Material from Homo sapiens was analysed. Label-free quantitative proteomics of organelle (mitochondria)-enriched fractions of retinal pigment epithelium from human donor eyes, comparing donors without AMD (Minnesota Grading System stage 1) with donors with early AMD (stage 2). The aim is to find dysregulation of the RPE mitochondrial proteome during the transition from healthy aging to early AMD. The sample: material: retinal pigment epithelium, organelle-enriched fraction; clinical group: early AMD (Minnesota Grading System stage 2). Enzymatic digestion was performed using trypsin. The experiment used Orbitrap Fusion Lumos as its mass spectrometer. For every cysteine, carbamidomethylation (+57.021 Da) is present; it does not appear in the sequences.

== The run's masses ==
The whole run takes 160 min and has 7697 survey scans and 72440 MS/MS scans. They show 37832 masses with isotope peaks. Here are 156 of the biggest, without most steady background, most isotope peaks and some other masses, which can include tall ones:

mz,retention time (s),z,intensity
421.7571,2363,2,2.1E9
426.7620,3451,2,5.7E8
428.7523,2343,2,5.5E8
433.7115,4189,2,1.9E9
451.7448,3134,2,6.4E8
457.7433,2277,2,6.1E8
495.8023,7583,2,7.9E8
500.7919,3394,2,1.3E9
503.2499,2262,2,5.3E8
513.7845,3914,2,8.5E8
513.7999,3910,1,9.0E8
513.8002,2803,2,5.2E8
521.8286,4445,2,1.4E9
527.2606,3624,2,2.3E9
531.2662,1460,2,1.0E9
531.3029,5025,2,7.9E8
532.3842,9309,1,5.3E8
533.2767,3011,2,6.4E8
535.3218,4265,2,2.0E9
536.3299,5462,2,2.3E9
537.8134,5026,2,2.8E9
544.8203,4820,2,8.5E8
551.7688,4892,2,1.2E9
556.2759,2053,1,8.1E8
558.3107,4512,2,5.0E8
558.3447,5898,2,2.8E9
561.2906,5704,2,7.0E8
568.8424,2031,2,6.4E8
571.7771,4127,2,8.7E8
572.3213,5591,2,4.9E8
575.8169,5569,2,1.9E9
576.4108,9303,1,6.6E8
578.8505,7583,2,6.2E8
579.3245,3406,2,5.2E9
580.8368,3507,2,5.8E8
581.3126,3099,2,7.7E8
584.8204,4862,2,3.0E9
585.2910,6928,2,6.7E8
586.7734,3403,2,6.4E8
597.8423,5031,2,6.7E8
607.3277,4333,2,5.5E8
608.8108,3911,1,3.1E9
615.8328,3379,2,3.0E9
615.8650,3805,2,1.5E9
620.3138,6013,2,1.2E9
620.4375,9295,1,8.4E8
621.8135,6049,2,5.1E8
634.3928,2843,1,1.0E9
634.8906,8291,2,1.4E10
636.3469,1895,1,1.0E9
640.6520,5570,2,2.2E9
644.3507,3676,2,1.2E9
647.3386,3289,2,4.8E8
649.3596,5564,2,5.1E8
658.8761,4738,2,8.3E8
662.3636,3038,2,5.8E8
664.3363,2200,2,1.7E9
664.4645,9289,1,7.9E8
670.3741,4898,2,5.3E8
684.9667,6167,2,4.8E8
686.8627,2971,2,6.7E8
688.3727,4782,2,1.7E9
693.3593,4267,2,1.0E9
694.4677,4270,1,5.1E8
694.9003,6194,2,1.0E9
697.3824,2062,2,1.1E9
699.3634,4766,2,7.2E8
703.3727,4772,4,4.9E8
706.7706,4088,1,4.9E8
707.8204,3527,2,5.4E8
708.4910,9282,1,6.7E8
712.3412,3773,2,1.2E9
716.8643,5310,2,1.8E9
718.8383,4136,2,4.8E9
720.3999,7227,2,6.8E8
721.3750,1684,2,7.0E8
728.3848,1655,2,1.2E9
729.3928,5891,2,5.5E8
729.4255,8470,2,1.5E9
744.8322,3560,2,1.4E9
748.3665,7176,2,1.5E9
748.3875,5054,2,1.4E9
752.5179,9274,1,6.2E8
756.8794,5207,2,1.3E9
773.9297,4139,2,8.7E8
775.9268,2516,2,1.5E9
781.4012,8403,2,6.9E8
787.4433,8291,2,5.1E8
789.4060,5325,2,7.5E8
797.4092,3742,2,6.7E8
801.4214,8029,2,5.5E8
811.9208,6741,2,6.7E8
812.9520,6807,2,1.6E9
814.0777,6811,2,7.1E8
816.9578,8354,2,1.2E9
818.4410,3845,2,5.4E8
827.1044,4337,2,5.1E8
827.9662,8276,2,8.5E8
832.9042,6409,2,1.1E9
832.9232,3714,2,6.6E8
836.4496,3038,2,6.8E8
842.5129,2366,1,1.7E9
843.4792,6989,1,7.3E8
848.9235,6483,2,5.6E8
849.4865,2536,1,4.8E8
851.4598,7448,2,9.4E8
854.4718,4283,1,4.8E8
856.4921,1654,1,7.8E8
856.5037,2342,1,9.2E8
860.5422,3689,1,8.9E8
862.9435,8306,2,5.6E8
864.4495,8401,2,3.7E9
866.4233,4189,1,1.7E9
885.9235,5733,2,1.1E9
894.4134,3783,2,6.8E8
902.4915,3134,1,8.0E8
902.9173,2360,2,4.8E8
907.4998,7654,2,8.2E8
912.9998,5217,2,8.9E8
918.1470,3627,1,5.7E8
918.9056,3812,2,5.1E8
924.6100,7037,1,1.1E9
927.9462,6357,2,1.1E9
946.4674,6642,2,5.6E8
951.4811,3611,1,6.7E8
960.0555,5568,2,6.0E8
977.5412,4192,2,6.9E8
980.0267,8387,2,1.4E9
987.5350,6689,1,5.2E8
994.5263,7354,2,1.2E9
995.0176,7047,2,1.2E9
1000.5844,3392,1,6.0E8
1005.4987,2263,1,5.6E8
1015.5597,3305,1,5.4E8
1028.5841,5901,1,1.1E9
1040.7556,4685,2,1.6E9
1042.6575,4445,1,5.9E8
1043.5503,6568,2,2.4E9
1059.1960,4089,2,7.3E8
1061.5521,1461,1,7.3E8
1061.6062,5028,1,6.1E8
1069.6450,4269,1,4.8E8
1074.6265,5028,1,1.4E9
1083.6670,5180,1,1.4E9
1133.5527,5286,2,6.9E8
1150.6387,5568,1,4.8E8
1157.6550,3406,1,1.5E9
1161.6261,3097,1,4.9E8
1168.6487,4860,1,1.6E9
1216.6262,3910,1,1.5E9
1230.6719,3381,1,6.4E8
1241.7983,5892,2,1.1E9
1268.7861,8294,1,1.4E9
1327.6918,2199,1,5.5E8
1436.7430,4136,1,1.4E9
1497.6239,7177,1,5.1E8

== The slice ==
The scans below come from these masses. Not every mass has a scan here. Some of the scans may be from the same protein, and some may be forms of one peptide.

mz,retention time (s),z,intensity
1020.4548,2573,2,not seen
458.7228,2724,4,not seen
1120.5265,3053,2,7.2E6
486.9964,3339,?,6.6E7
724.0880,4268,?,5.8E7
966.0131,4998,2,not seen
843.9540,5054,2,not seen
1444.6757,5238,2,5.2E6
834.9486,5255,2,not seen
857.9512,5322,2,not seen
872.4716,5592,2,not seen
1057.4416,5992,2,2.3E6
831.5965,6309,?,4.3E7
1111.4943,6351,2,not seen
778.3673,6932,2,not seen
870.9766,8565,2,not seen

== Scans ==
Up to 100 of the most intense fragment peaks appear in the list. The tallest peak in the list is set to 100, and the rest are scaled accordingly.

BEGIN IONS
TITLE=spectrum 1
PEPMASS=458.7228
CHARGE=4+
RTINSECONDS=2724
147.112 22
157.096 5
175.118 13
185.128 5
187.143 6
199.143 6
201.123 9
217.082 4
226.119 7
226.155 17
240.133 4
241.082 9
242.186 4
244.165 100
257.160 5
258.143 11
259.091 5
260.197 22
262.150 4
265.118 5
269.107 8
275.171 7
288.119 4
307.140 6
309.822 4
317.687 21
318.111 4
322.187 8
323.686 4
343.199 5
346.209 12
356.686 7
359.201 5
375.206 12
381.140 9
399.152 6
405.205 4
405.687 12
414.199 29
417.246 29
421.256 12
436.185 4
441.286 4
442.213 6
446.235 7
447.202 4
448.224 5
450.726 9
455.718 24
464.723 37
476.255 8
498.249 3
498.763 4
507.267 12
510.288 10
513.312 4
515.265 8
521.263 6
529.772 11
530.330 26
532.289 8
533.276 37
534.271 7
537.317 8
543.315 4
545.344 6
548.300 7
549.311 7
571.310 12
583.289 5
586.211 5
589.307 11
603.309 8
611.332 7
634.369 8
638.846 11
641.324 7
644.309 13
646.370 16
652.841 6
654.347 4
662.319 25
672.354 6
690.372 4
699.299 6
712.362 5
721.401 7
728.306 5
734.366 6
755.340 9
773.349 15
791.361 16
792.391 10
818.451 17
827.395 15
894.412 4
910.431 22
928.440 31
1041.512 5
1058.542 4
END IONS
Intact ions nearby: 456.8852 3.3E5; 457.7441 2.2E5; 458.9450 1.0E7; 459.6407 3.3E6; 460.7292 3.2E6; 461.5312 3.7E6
Leading candidate: KLMHMADTIEEGTMPK
Est. probability: 99%
Source protein: Guanine nucleotide-binding protein G(t) subunit alpha-1 (GNAT1, P11488)
Matched peaks: 147.112 (y1) | 217.082 (int(DT)) | 226.155 (y2-H2O) | 241.082 (int(EE-H2O)) | 242.186 (b2) | 244.165 (y2) | 259.091 (int(EE)) | 269.107 (int(MH)) | 288.119 (int(ADT)) | 318.111 (int(MAD)) | 356.686 (b6^2) | 375.206 (y3) | 405.687 (b7-NH3^2) | 414.199 (b7^2) | 455.718 (b8-H2O^2) | 464.723 (b8^2) | 476.255 (y4) | 510.288 (b4) | 515.265 (y5-H2O) | 521.263 (b9^2) | 533.276 (y5) | 641.324 (b5) | 644.309 (y6-H2O) | 662.319 (y6) | 712.362 (b6) | 773.349 (y7-H2O) | 791.361 (y7) | 827.395 (b7) | 910.431 (b8-H2O) | 928.440 (b8) | 1041.512 (b9)

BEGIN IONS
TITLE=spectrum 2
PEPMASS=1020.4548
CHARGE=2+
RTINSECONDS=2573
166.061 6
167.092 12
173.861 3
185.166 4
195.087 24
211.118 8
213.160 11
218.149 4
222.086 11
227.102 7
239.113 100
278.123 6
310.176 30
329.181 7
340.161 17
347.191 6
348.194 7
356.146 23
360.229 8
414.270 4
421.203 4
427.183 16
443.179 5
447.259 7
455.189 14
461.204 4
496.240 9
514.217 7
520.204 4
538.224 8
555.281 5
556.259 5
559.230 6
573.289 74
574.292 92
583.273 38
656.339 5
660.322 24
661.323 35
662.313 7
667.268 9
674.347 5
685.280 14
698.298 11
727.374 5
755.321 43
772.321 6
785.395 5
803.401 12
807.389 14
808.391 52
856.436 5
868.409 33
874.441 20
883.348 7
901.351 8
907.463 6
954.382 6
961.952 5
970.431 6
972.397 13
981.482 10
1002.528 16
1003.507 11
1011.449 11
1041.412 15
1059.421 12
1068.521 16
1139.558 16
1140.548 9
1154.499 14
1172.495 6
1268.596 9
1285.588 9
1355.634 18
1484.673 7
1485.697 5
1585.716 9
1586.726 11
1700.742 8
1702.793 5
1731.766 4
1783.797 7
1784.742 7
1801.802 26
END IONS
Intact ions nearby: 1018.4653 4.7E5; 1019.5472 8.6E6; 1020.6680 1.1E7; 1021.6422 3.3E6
Leading candidate: THTDTESEASILGDSGEYK
Est. probability: 99%
Source protein: Peptidyl-tRNA hydrolase 2, mitochondrial (PTRH2, Q9Y3E5)
Matched peaks: 211.118 (a2) | 239.113 (b2) | 310.176 (y2) | 340.161 (b3) | 421.203 (y3-H2O) | 455.189 (b4) | 496.240 (y4) | 538.224 (b5-H2O) | 583.273 (y5) | 667.268 (b6-H2O) | 685.280 (b6) | 698.298 (y6) | 755.321 (y7) | 868.409 (y8) | 883.348 (b8-H2O) | 901.351 (b8) | 954.382 (b9-H2O) | 972.397 (b9) | 981.482 (y9) | 1011.449 (precursor-H2O^2) | 1041.412 (b10-H2O) | 1059.421 (b10) | 1068.521 (y10) | 1139.558 (y11) | 1154.499 (b11-H2O) | 1172.495 (b11) | 1268.596 (y12) | 1285.588 (b12) | 1355.634 (y13) | 1484.673 (y14) | 1585.716 (y15) | 1586.726 (y15 isotope) | 1700.742 (y16) | 1783.797 (y17-H2O) | 1801.802 (y17)

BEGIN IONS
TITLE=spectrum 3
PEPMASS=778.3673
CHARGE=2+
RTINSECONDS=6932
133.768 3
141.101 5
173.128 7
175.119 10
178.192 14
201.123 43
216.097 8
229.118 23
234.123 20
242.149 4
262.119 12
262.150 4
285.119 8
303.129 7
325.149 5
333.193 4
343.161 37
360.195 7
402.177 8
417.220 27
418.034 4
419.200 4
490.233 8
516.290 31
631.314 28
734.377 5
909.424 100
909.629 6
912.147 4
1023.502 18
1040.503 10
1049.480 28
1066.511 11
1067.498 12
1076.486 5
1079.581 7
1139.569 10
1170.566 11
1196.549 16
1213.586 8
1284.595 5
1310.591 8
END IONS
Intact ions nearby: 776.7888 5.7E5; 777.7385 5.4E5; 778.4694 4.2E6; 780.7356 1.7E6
Leading candidate: DLNFR(+0.98)MFDVGGQR
Est. probability: 90%
Source protein: Guanine nucleotide-binding protein G(t) subunit alpha-1 (GNAT1, P11488) (or a close relative)
Matched peaks: 175.119 (y1) | 201.123 (a2) | 229.118 (b2) | 234.123 (int(NF-CO)) | 262.119 (int(NF)) | 325.149 (b3-H2O) | 343.161 (b3) | 360.195 (y3) | 417.220 (y4) | 490.233 (b4) | 516.290 (y5) | 631.314 (y6) | 909.424 (y8) | 1049.480 (y9-NH3) | 1066.511 (y9) | 1196.549 (b10) | 1213.586 (y10) | 1310.591 (y11-NH3)

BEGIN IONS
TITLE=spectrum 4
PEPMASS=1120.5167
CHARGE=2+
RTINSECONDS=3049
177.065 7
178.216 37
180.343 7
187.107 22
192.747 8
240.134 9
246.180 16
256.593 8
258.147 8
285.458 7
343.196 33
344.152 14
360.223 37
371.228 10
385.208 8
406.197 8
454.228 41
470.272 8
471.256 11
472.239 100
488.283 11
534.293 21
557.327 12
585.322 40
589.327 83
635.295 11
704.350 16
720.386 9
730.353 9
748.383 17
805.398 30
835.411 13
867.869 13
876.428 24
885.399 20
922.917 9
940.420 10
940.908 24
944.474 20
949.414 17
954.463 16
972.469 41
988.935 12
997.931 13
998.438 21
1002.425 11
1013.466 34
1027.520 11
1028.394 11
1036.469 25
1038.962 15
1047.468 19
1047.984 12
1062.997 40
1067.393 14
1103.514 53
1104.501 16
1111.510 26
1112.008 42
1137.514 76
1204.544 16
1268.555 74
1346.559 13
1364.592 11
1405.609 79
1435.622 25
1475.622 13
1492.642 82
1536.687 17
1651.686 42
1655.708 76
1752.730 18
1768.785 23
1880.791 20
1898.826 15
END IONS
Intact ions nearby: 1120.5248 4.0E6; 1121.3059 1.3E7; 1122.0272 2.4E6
Leading candidate: DVKEIYSHMTCATDTQNVK
Est. probability: 99%
Source protein: Guanine nucleotide-binding protein G(t) subunit alpha-1 (GNAT1, P11488) (or a close relative)
Matched peaks: 187.107 (a2) | 246.180 (y2) | 343.196 (b3) | 344.152 (int(TQN)) | 360.223 (y3) | 371.228 (int(KEI)) | 406.197 (int(EIY)) | 454.228 (b4-H2O) | 470.272 (y4-H2O) | 471.256 (y4-NH3) | 472.239 (b4) | 488.283 (y4) | 534.293 (int(KEIY)) | 557.327 (a5) | 585.322 (b5) | 589.327 (y5) | 704.350 (y6) | 720.386 (a6) | 748.383 (b6) | 805.398 (y7) | 835.411 (b7) | 867.869 (b15-H2O^2) | 876.428 (y8) | 940.420 (y16-H2O^2) | 940.908 (b16^2) | 944.474 (a8) | 949.414 (y16^2) | 954.463 (b8-H2O) | 972.469 (b8) | 988.935 (b17-H2O^2) | 997.931 (b17^2) | 998.438 (b17^2 isotope) | 1013.466 (y17^2) | 1036.469 (y9) | 1038.962 (b18-NH3^2) | 1047.468 (b18^2) | 1062.997 (y18^2) | 1103.514 (b9) | 1111.510 (precursor-H2O^2) | 1112.008 (precursor-NH3^2) | 1137.514 (y10) | 1204.544 (b10) | 1268.555 (y11) | 1346.559 (b11-H2O) | 1364.592 (b11) | 1405.609 (y12) | 1435.622 (b12) | 1475.622 (y13-NH3) | 1492.642 (y13) | 1536.687 (b13) | 1651.686 (b14) | 1655.708 (y14) | 1752.730 (b15) | 1768.785 (y15) | 1880.791 (b16)

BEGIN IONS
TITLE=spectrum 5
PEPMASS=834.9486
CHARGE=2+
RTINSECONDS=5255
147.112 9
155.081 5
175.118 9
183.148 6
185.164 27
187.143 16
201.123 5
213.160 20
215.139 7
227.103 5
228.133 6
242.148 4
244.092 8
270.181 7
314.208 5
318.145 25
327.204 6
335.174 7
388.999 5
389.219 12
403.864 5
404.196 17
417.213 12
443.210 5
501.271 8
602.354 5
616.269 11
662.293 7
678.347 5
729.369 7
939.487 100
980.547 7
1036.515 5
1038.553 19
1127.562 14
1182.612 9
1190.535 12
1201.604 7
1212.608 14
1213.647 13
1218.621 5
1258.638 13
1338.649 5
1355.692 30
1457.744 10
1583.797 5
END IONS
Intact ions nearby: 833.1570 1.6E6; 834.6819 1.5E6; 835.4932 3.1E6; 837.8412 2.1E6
Leading candidate: LVTPGYVPTEQD(-18.01)VLR
Est. probability: 60%
Other contenders: LVTPGYVPT(-18.01)EQDVLR 20%; LVTPGYVPTE(-18.01)QDVLR 5%
Source protein: Guanine nucleotide-binding protein G(t) subunit alpha-1 (GNAT1, P11488)
Matched peaks, taking the likeliest candidate: 155.081 (int(PG)) | 175.118 (y1) | 185.164 (a2) | 201.123 (int(VT)) | 213.160 (b2) | 314.208 (b3) | 318.145 (int(PGY)) | 417.213 (int(PGYV)) | 678.347 (y12^2) | 939.487 (y8) | 1038.553 (y9) | 1201.604 (y10) | 1258.638 (y11) | 1338.649 (y12-NH3) | 1355.692 (y12)

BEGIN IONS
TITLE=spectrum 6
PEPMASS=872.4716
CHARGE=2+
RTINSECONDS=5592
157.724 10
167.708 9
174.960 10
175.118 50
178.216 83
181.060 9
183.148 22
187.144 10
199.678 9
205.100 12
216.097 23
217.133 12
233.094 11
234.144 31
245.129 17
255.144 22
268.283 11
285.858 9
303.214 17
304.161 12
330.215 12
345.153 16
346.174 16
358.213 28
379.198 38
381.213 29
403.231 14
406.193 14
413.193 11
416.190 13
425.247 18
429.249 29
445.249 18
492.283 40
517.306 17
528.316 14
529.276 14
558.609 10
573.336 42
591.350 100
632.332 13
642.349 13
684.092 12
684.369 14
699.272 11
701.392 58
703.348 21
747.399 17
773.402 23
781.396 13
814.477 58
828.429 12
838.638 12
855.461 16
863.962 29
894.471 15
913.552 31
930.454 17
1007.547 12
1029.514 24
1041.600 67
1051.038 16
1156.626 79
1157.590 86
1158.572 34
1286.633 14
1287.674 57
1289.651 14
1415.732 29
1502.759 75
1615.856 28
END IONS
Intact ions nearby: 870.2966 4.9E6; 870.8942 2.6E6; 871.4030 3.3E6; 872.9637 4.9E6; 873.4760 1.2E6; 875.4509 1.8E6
Leading candidate: KLSQMDQVIQGLVER
Est. probability: 99%
Source protein: GPI ethanolamine phosphate transferase 3, catalytic subunit (PIGO, Q8TEQ8)
Matched peaks: 175.118 (y1) | 304.161 (y2) | 403.231 (y3) | 573.336 (y5) | 684.369 (y6-NH3) | 701.392 (y6) | 703.348 (b6) | 814.477 (y7) | 863.962 (precursor-NH3^2) | 913.552 (y8) | 930.454 (b8) | 1041.600 (y9) | 1156.626 (y10) | 1287.674 (y11) | 1415.732 (y12) | 1502.759 (y13) | 1615.856 (y14)

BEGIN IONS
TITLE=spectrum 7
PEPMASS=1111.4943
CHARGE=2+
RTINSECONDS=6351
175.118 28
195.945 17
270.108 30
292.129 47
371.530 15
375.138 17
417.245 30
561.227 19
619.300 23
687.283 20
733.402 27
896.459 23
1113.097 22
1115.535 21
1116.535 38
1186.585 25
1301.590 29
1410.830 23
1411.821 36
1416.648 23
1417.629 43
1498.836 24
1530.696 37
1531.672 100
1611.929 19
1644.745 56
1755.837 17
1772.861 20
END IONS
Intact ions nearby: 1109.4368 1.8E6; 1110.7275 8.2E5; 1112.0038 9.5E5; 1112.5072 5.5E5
Leading candidate: ASEYQLNDS(+27.99)AGYYLSDLER
Est. probability: 40%
Source protein: Guanine nucleotide-binding protein G(t) subunit alpha-1 (GNAT1, P11488), if the peptide is right
Matched peaks: 175.118 (y1) | 270.108 (b3-H2O) | 292.129 (int(AGY)) | 417.245 (y3) | 561.227 (b5-H2O) | 619.300 (y5) | 1115.535 (y9) | 1186.585 (y10) | 1301.590 (y11) | 1416.648 (y12) | 1530.696 (y13)

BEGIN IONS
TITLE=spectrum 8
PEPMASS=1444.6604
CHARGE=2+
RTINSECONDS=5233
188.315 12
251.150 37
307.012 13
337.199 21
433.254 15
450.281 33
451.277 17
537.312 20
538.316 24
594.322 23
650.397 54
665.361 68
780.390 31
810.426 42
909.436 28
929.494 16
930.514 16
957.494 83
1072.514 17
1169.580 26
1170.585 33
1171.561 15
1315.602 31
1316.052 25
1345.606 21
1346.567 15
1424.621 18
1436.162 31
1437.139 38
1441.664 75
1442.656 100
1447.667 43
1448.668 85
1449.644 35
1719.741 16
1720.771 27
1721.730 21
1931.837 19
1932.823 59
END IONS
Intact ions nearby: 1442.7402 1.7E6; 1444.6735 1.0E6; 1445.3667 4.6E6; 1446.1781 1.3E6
Leading candidate: KAHLSICFPDYDGPNTYEDAGNYIK
Est. probability: 99%
Source protein: Guanine nucleotide-binding protein G(t) subunit alpha-1 (GNAT1, P11488)
Matched peaks: 251.150 (int(HL)) | 337.199 (b3) | 433.254 (b4-NH3) | 450.281 (b4) | 537.312 (b5) | 594.322 (y5) | 650.397 (b6) | 665.361 (y6) | 780.390 (y7) | 810.426 (b7) | 909.436 (y8) | 957.494 (b8) | 1169.580 (b10) | 1170.585 (b10 isotope) | 1315.602 (b11-NH3) | 1424.621 (y13-NH3) | 1436.162 (precursor-NH3^2) | 1441.664 (y13) | 1442.656 (y13 isotope) | 1447.667 (b12) | 1719.741 (y15) | 1931.837 (y17)

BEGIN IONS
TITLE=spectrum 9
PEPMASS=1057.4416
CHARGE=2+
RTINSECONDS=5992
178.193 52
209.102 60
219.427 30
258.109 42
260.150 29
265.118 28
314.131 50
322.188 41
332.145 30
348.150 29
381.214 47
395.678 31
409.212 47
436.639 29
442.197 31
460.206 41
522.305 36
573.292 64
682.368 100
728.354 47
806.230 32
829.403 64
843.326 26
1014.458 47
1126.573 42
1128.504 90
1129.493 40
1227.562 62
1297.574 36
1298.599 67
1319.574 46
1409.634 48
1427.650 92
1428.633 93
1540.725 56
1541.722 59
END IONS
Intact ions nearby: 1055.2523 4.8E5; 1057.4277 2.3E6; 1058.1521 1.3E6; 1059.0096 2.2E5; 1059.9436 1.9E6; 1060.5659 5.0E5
Leading candidate: AHLSICFPDYDGPNTYED
Est. probability: 85%
Source protein: Guanine nucleotide-binding protein G(t) subunit alpha-1 (GNAT1, P11488)
Matched peaks: 209.102 (b2) | 322.188 (b3) | 522.305 (b5) | 829.403 (b7) | 1319.574 (b11)

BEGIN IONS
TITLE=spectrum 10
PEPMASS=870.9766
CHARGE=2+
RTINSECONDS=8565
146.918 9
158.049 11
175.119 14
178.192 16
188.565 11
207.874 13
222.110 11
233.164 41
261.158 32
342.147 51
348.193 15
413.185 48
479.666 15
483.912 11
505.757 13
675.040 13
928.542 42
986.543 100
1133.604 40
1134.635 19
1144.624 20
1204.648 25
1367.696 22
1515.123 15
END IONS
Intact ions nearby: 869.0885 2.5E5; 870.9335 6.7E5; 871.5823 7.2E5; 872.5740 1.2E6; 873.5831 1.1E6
Leading candidate: FIIYAFPMLNITAAR
Est. probability: 90%
Source protein: Dol-P-Man:Man(7)GlcNAc(2)-PP-Dol alpha-1,6-mannosyltransferase (ALG12, Q9BV10)
Matched peaks: 175.119 (y1) | 233.164 (a2) | 261.158 (b2) | 348.193 (int(IYA)) | 986.543 (y9) | 1133.604 (y10) | 1204.648 (y11) | 1367.696 (y12)

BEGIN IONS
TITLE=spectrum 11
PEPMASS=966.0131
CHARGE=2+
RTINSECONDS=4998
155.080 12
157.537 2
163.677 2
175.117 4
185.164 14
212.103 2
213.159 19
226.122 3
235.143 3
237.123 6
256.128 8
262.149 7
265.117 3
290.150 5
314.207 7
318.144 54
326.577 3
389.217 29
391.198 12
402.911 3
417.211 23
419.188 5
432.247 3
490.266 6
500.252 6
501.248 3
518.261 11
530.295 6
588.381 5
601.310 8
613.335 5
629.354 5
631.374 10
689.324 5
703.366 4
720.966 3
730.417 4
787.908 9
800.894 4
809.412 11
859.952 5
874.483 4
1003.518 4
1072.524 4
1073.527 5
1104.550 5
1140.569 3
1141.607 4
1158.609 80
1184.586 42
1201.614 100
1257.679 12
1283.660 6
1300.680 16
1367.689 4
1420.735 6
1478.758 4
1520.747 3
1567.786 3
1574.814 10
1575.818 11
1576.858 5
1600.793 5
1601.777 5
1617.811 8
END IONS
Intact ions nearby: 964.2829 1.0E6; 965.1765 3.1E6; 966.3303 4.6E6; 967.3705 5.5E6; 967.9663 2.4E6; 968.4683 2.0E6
Leading candidate: LVTPGYVPTEQ(+0.98)DVLRSR
Est. probability: 80%
Other contenders: LVTPGYVPTEQDVLR(+0.98)SR 15%
Source protein: Guanine nucleotide-binding protein G(t) subunit alpha-1 (GNAT1, P11488)
Matched peaks, taking the likeliest candidate: 155.080 (int(PG)) | 175.117 (y1) | 185.164 (a2) | 213.159 (b2) | 256.128 (int(TPG)) | 262.149 (y2) | 314.207 (b3) | 318.144 (int(PGY)) | 417.211 (int(PGYV)) | 419.188 (int(TPGY)) | 601.310 (y10^2) | 613.335 (b6-H2O) | 730.417 (b7) | 800.894 (y14-NH3^2) | 809.412 (y14^2) | 859.952 (y15^2) | 874.483 (y7) | 1003.518 (y8) | 1104.550 (y9) | 1184.586 (y10-NH3) | 1201.614 (y10) | 1283.660 (y11-NH3) | 1300.680 (y11) | 1520.747 (y13) | 1600.793 (y14-NH3) | 1617.811 (y14)

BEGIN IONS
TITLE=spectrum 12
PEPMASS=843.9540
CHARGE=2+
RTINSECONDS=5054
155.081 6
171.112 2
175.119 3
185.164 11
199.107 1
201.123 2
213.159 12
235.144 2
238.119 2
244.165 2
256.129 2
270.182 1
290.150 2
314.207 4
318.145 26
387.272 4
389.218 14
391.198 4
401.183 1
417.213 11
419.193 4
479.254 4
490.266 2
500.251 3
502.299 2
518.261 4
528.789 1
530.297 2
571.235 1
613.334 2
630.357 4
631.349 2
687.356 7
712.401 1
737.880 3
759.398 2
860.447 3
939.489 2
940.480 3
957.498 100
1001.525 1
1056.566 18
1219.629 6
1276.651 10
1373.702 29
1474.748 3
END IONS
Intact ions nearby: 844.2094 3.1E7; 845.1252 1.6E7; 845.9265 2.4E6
Leading candidate: LVTPGYVPTEQDVLR
Est. probability: 99%
Source protein: Guanine nucleotide-binding protein G(t) subunit alpha-1 (GNAT1, P11488)
Matched peaks: 155.081 (int(PG)) | 171.112 (int(TP-CO)) | 175.119 (y1) | 185.164 (a2) | 199.107 (int(TP)) | 201.123 (int(VT)) | 213.159 (b2) | 238.119 (int(TPG-H2O)) | 256.129 (int(TPG)) | 314.207 (b3) | 318.145 (int(PGY)) | 387.272 (y3) | 417.213 (int(PGYV)) | 419.193 (int(TPGY)) | 479.254 (y8^2) | 502.299 (y4) | 528.789 (y9^2) | 571.235 (int(PTEQD)) | 613.334 (b6-H2O) | 630.357 (y5) | 631.349 (b6) | 687.356 (y12^2) | 712.401 (b7-H2O) | 737.880 (y13^2) | 759.398 (y6) | 860.447 (y7) | 939.489 (y8-H2O) | 940.480 (y8-NH3) | 957.498 (y8) | 1056.566 (y9) | 1219.629 (y10) | 1276.651 (y11) | 1373.702 (y12) | 1474.748 (y13)

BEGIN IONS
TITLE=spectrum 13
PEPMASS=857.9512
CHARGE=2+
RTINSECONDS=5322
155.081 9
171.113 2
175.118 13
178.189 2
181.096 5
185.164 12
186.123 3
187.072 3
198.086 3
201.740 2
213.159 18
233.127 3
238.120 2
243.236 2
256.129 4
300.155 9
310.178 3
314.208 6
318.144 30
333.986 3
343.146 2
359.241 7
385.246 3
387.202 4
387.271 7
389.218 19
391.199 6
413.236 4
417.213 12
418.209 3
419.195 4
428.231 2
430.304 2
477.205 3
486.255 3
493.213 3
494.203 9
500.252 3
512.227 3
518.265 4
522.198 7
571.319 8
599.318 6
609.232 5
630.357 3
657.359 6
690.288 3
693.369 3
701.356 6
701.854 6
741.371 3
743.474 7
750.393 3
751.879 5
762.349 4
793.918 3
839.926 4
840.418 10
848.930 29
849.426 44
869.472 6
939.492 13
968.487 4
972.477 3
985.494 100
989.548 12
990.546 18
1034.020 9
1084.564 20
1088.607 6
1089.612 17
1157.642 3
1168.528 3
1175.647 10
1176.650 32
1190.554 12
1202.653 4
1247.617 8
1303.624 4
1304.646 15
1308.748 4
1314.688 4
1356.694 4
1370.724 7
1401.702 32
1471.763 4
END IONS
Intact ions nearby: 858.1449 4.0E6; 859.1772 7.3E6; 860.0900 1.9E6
Compared with scan 12, the neutral mass is about 27.99 Da heavier. Shared peaks include scan 12's b2, b3, y1, y3 and y5. Shifted by that mass: scan 12's y8 to 985.494, y9 to 1084.564, y10 to 1247.617, y11 to 1304.646, y12 to 1401.702.
Leading candidate: LVTPGYVPT(+27.99)EQDVLR
Est. probability: 85%
Source protein: Guanine nucleotide-binding protein G(t) subunit alpha-1 (GNAT1, P11488)
Matched peaks: 175.118 (y1) | 185.164 (a2) | 213.159 (b2) | 238.120 (int(TPG-H2O)) | 256.129 (int(TPG)) | 314.208 (b3) | 318.144 (int(PGY)) | 387.271 (y3) | 417.213 (int(PGYV)) | 419.195 (int(TPGY)) | 630.357 (y5) | 701.356 (y12^2) | 701.854 (y12^2 isotope) | 751.879 (y13^2) | 985.494 (y8) | 1084.564 (y9) | 1247.617 (y10) | 1304.646 (y11) | 1401.702 (y12)

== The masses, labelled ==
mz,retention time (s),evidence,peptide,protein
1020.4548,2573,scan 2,THTDTESEASILGDSGEYK,PTRH2
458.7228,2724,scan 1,KLMHMADTIEEGTMPK,GNAT1
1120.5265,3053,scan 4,DVKEIYSHMTCATDTQNVK,GNAT1 (or a close relative)
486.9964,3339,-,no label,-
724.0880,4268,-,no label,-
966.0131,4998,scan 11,LVTPGYVPTEQ(+0.98)DVLRSR (site uncertain),GNAT1
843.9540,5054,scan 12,LVTPGYVPTEQDVLR,GNAT1
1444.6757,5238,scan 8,KAHLSICFPDYDGPNTYEDAGNYIK,GNAT1
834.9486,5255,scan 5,LVTPGYVPTEQD(-18.01)VLR (site uncertain),GNAT1
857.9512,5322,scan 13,LVTPGYVPT(+27.99)EQDVLR,GNAT1
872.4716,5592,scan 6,KLSQMDQVIQGLVER,PIGO
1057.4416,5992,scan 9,AHLSICFPDYDGPNTYED,GNAT1
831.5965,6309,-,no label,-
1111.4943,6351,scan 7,ASEYQLNDS(+27.99)AGYYLSDLER (only a guess),"GNAT1, if the peptide is right"
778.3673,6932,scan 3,DLNFR(+0.98)MFDVGGQR,GNAT1 (or a close relative)
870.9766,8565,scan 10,FIIYAFPMLNITAAR,ALG12

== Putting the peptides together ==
- Scans 1, 3, 4, 5, 8, 9, 11, 12 and 13: 7 peptides of Guanine nucleotide-binding protein G(t) subunit alpha-1 (GNAT1, P11488). These scans cover residues 102-117, 158-174, 189-201, 276-300 and 311-329 of its 350 residues. 2 of the peptides could also come from a close relative. Scan 7 may belong here too.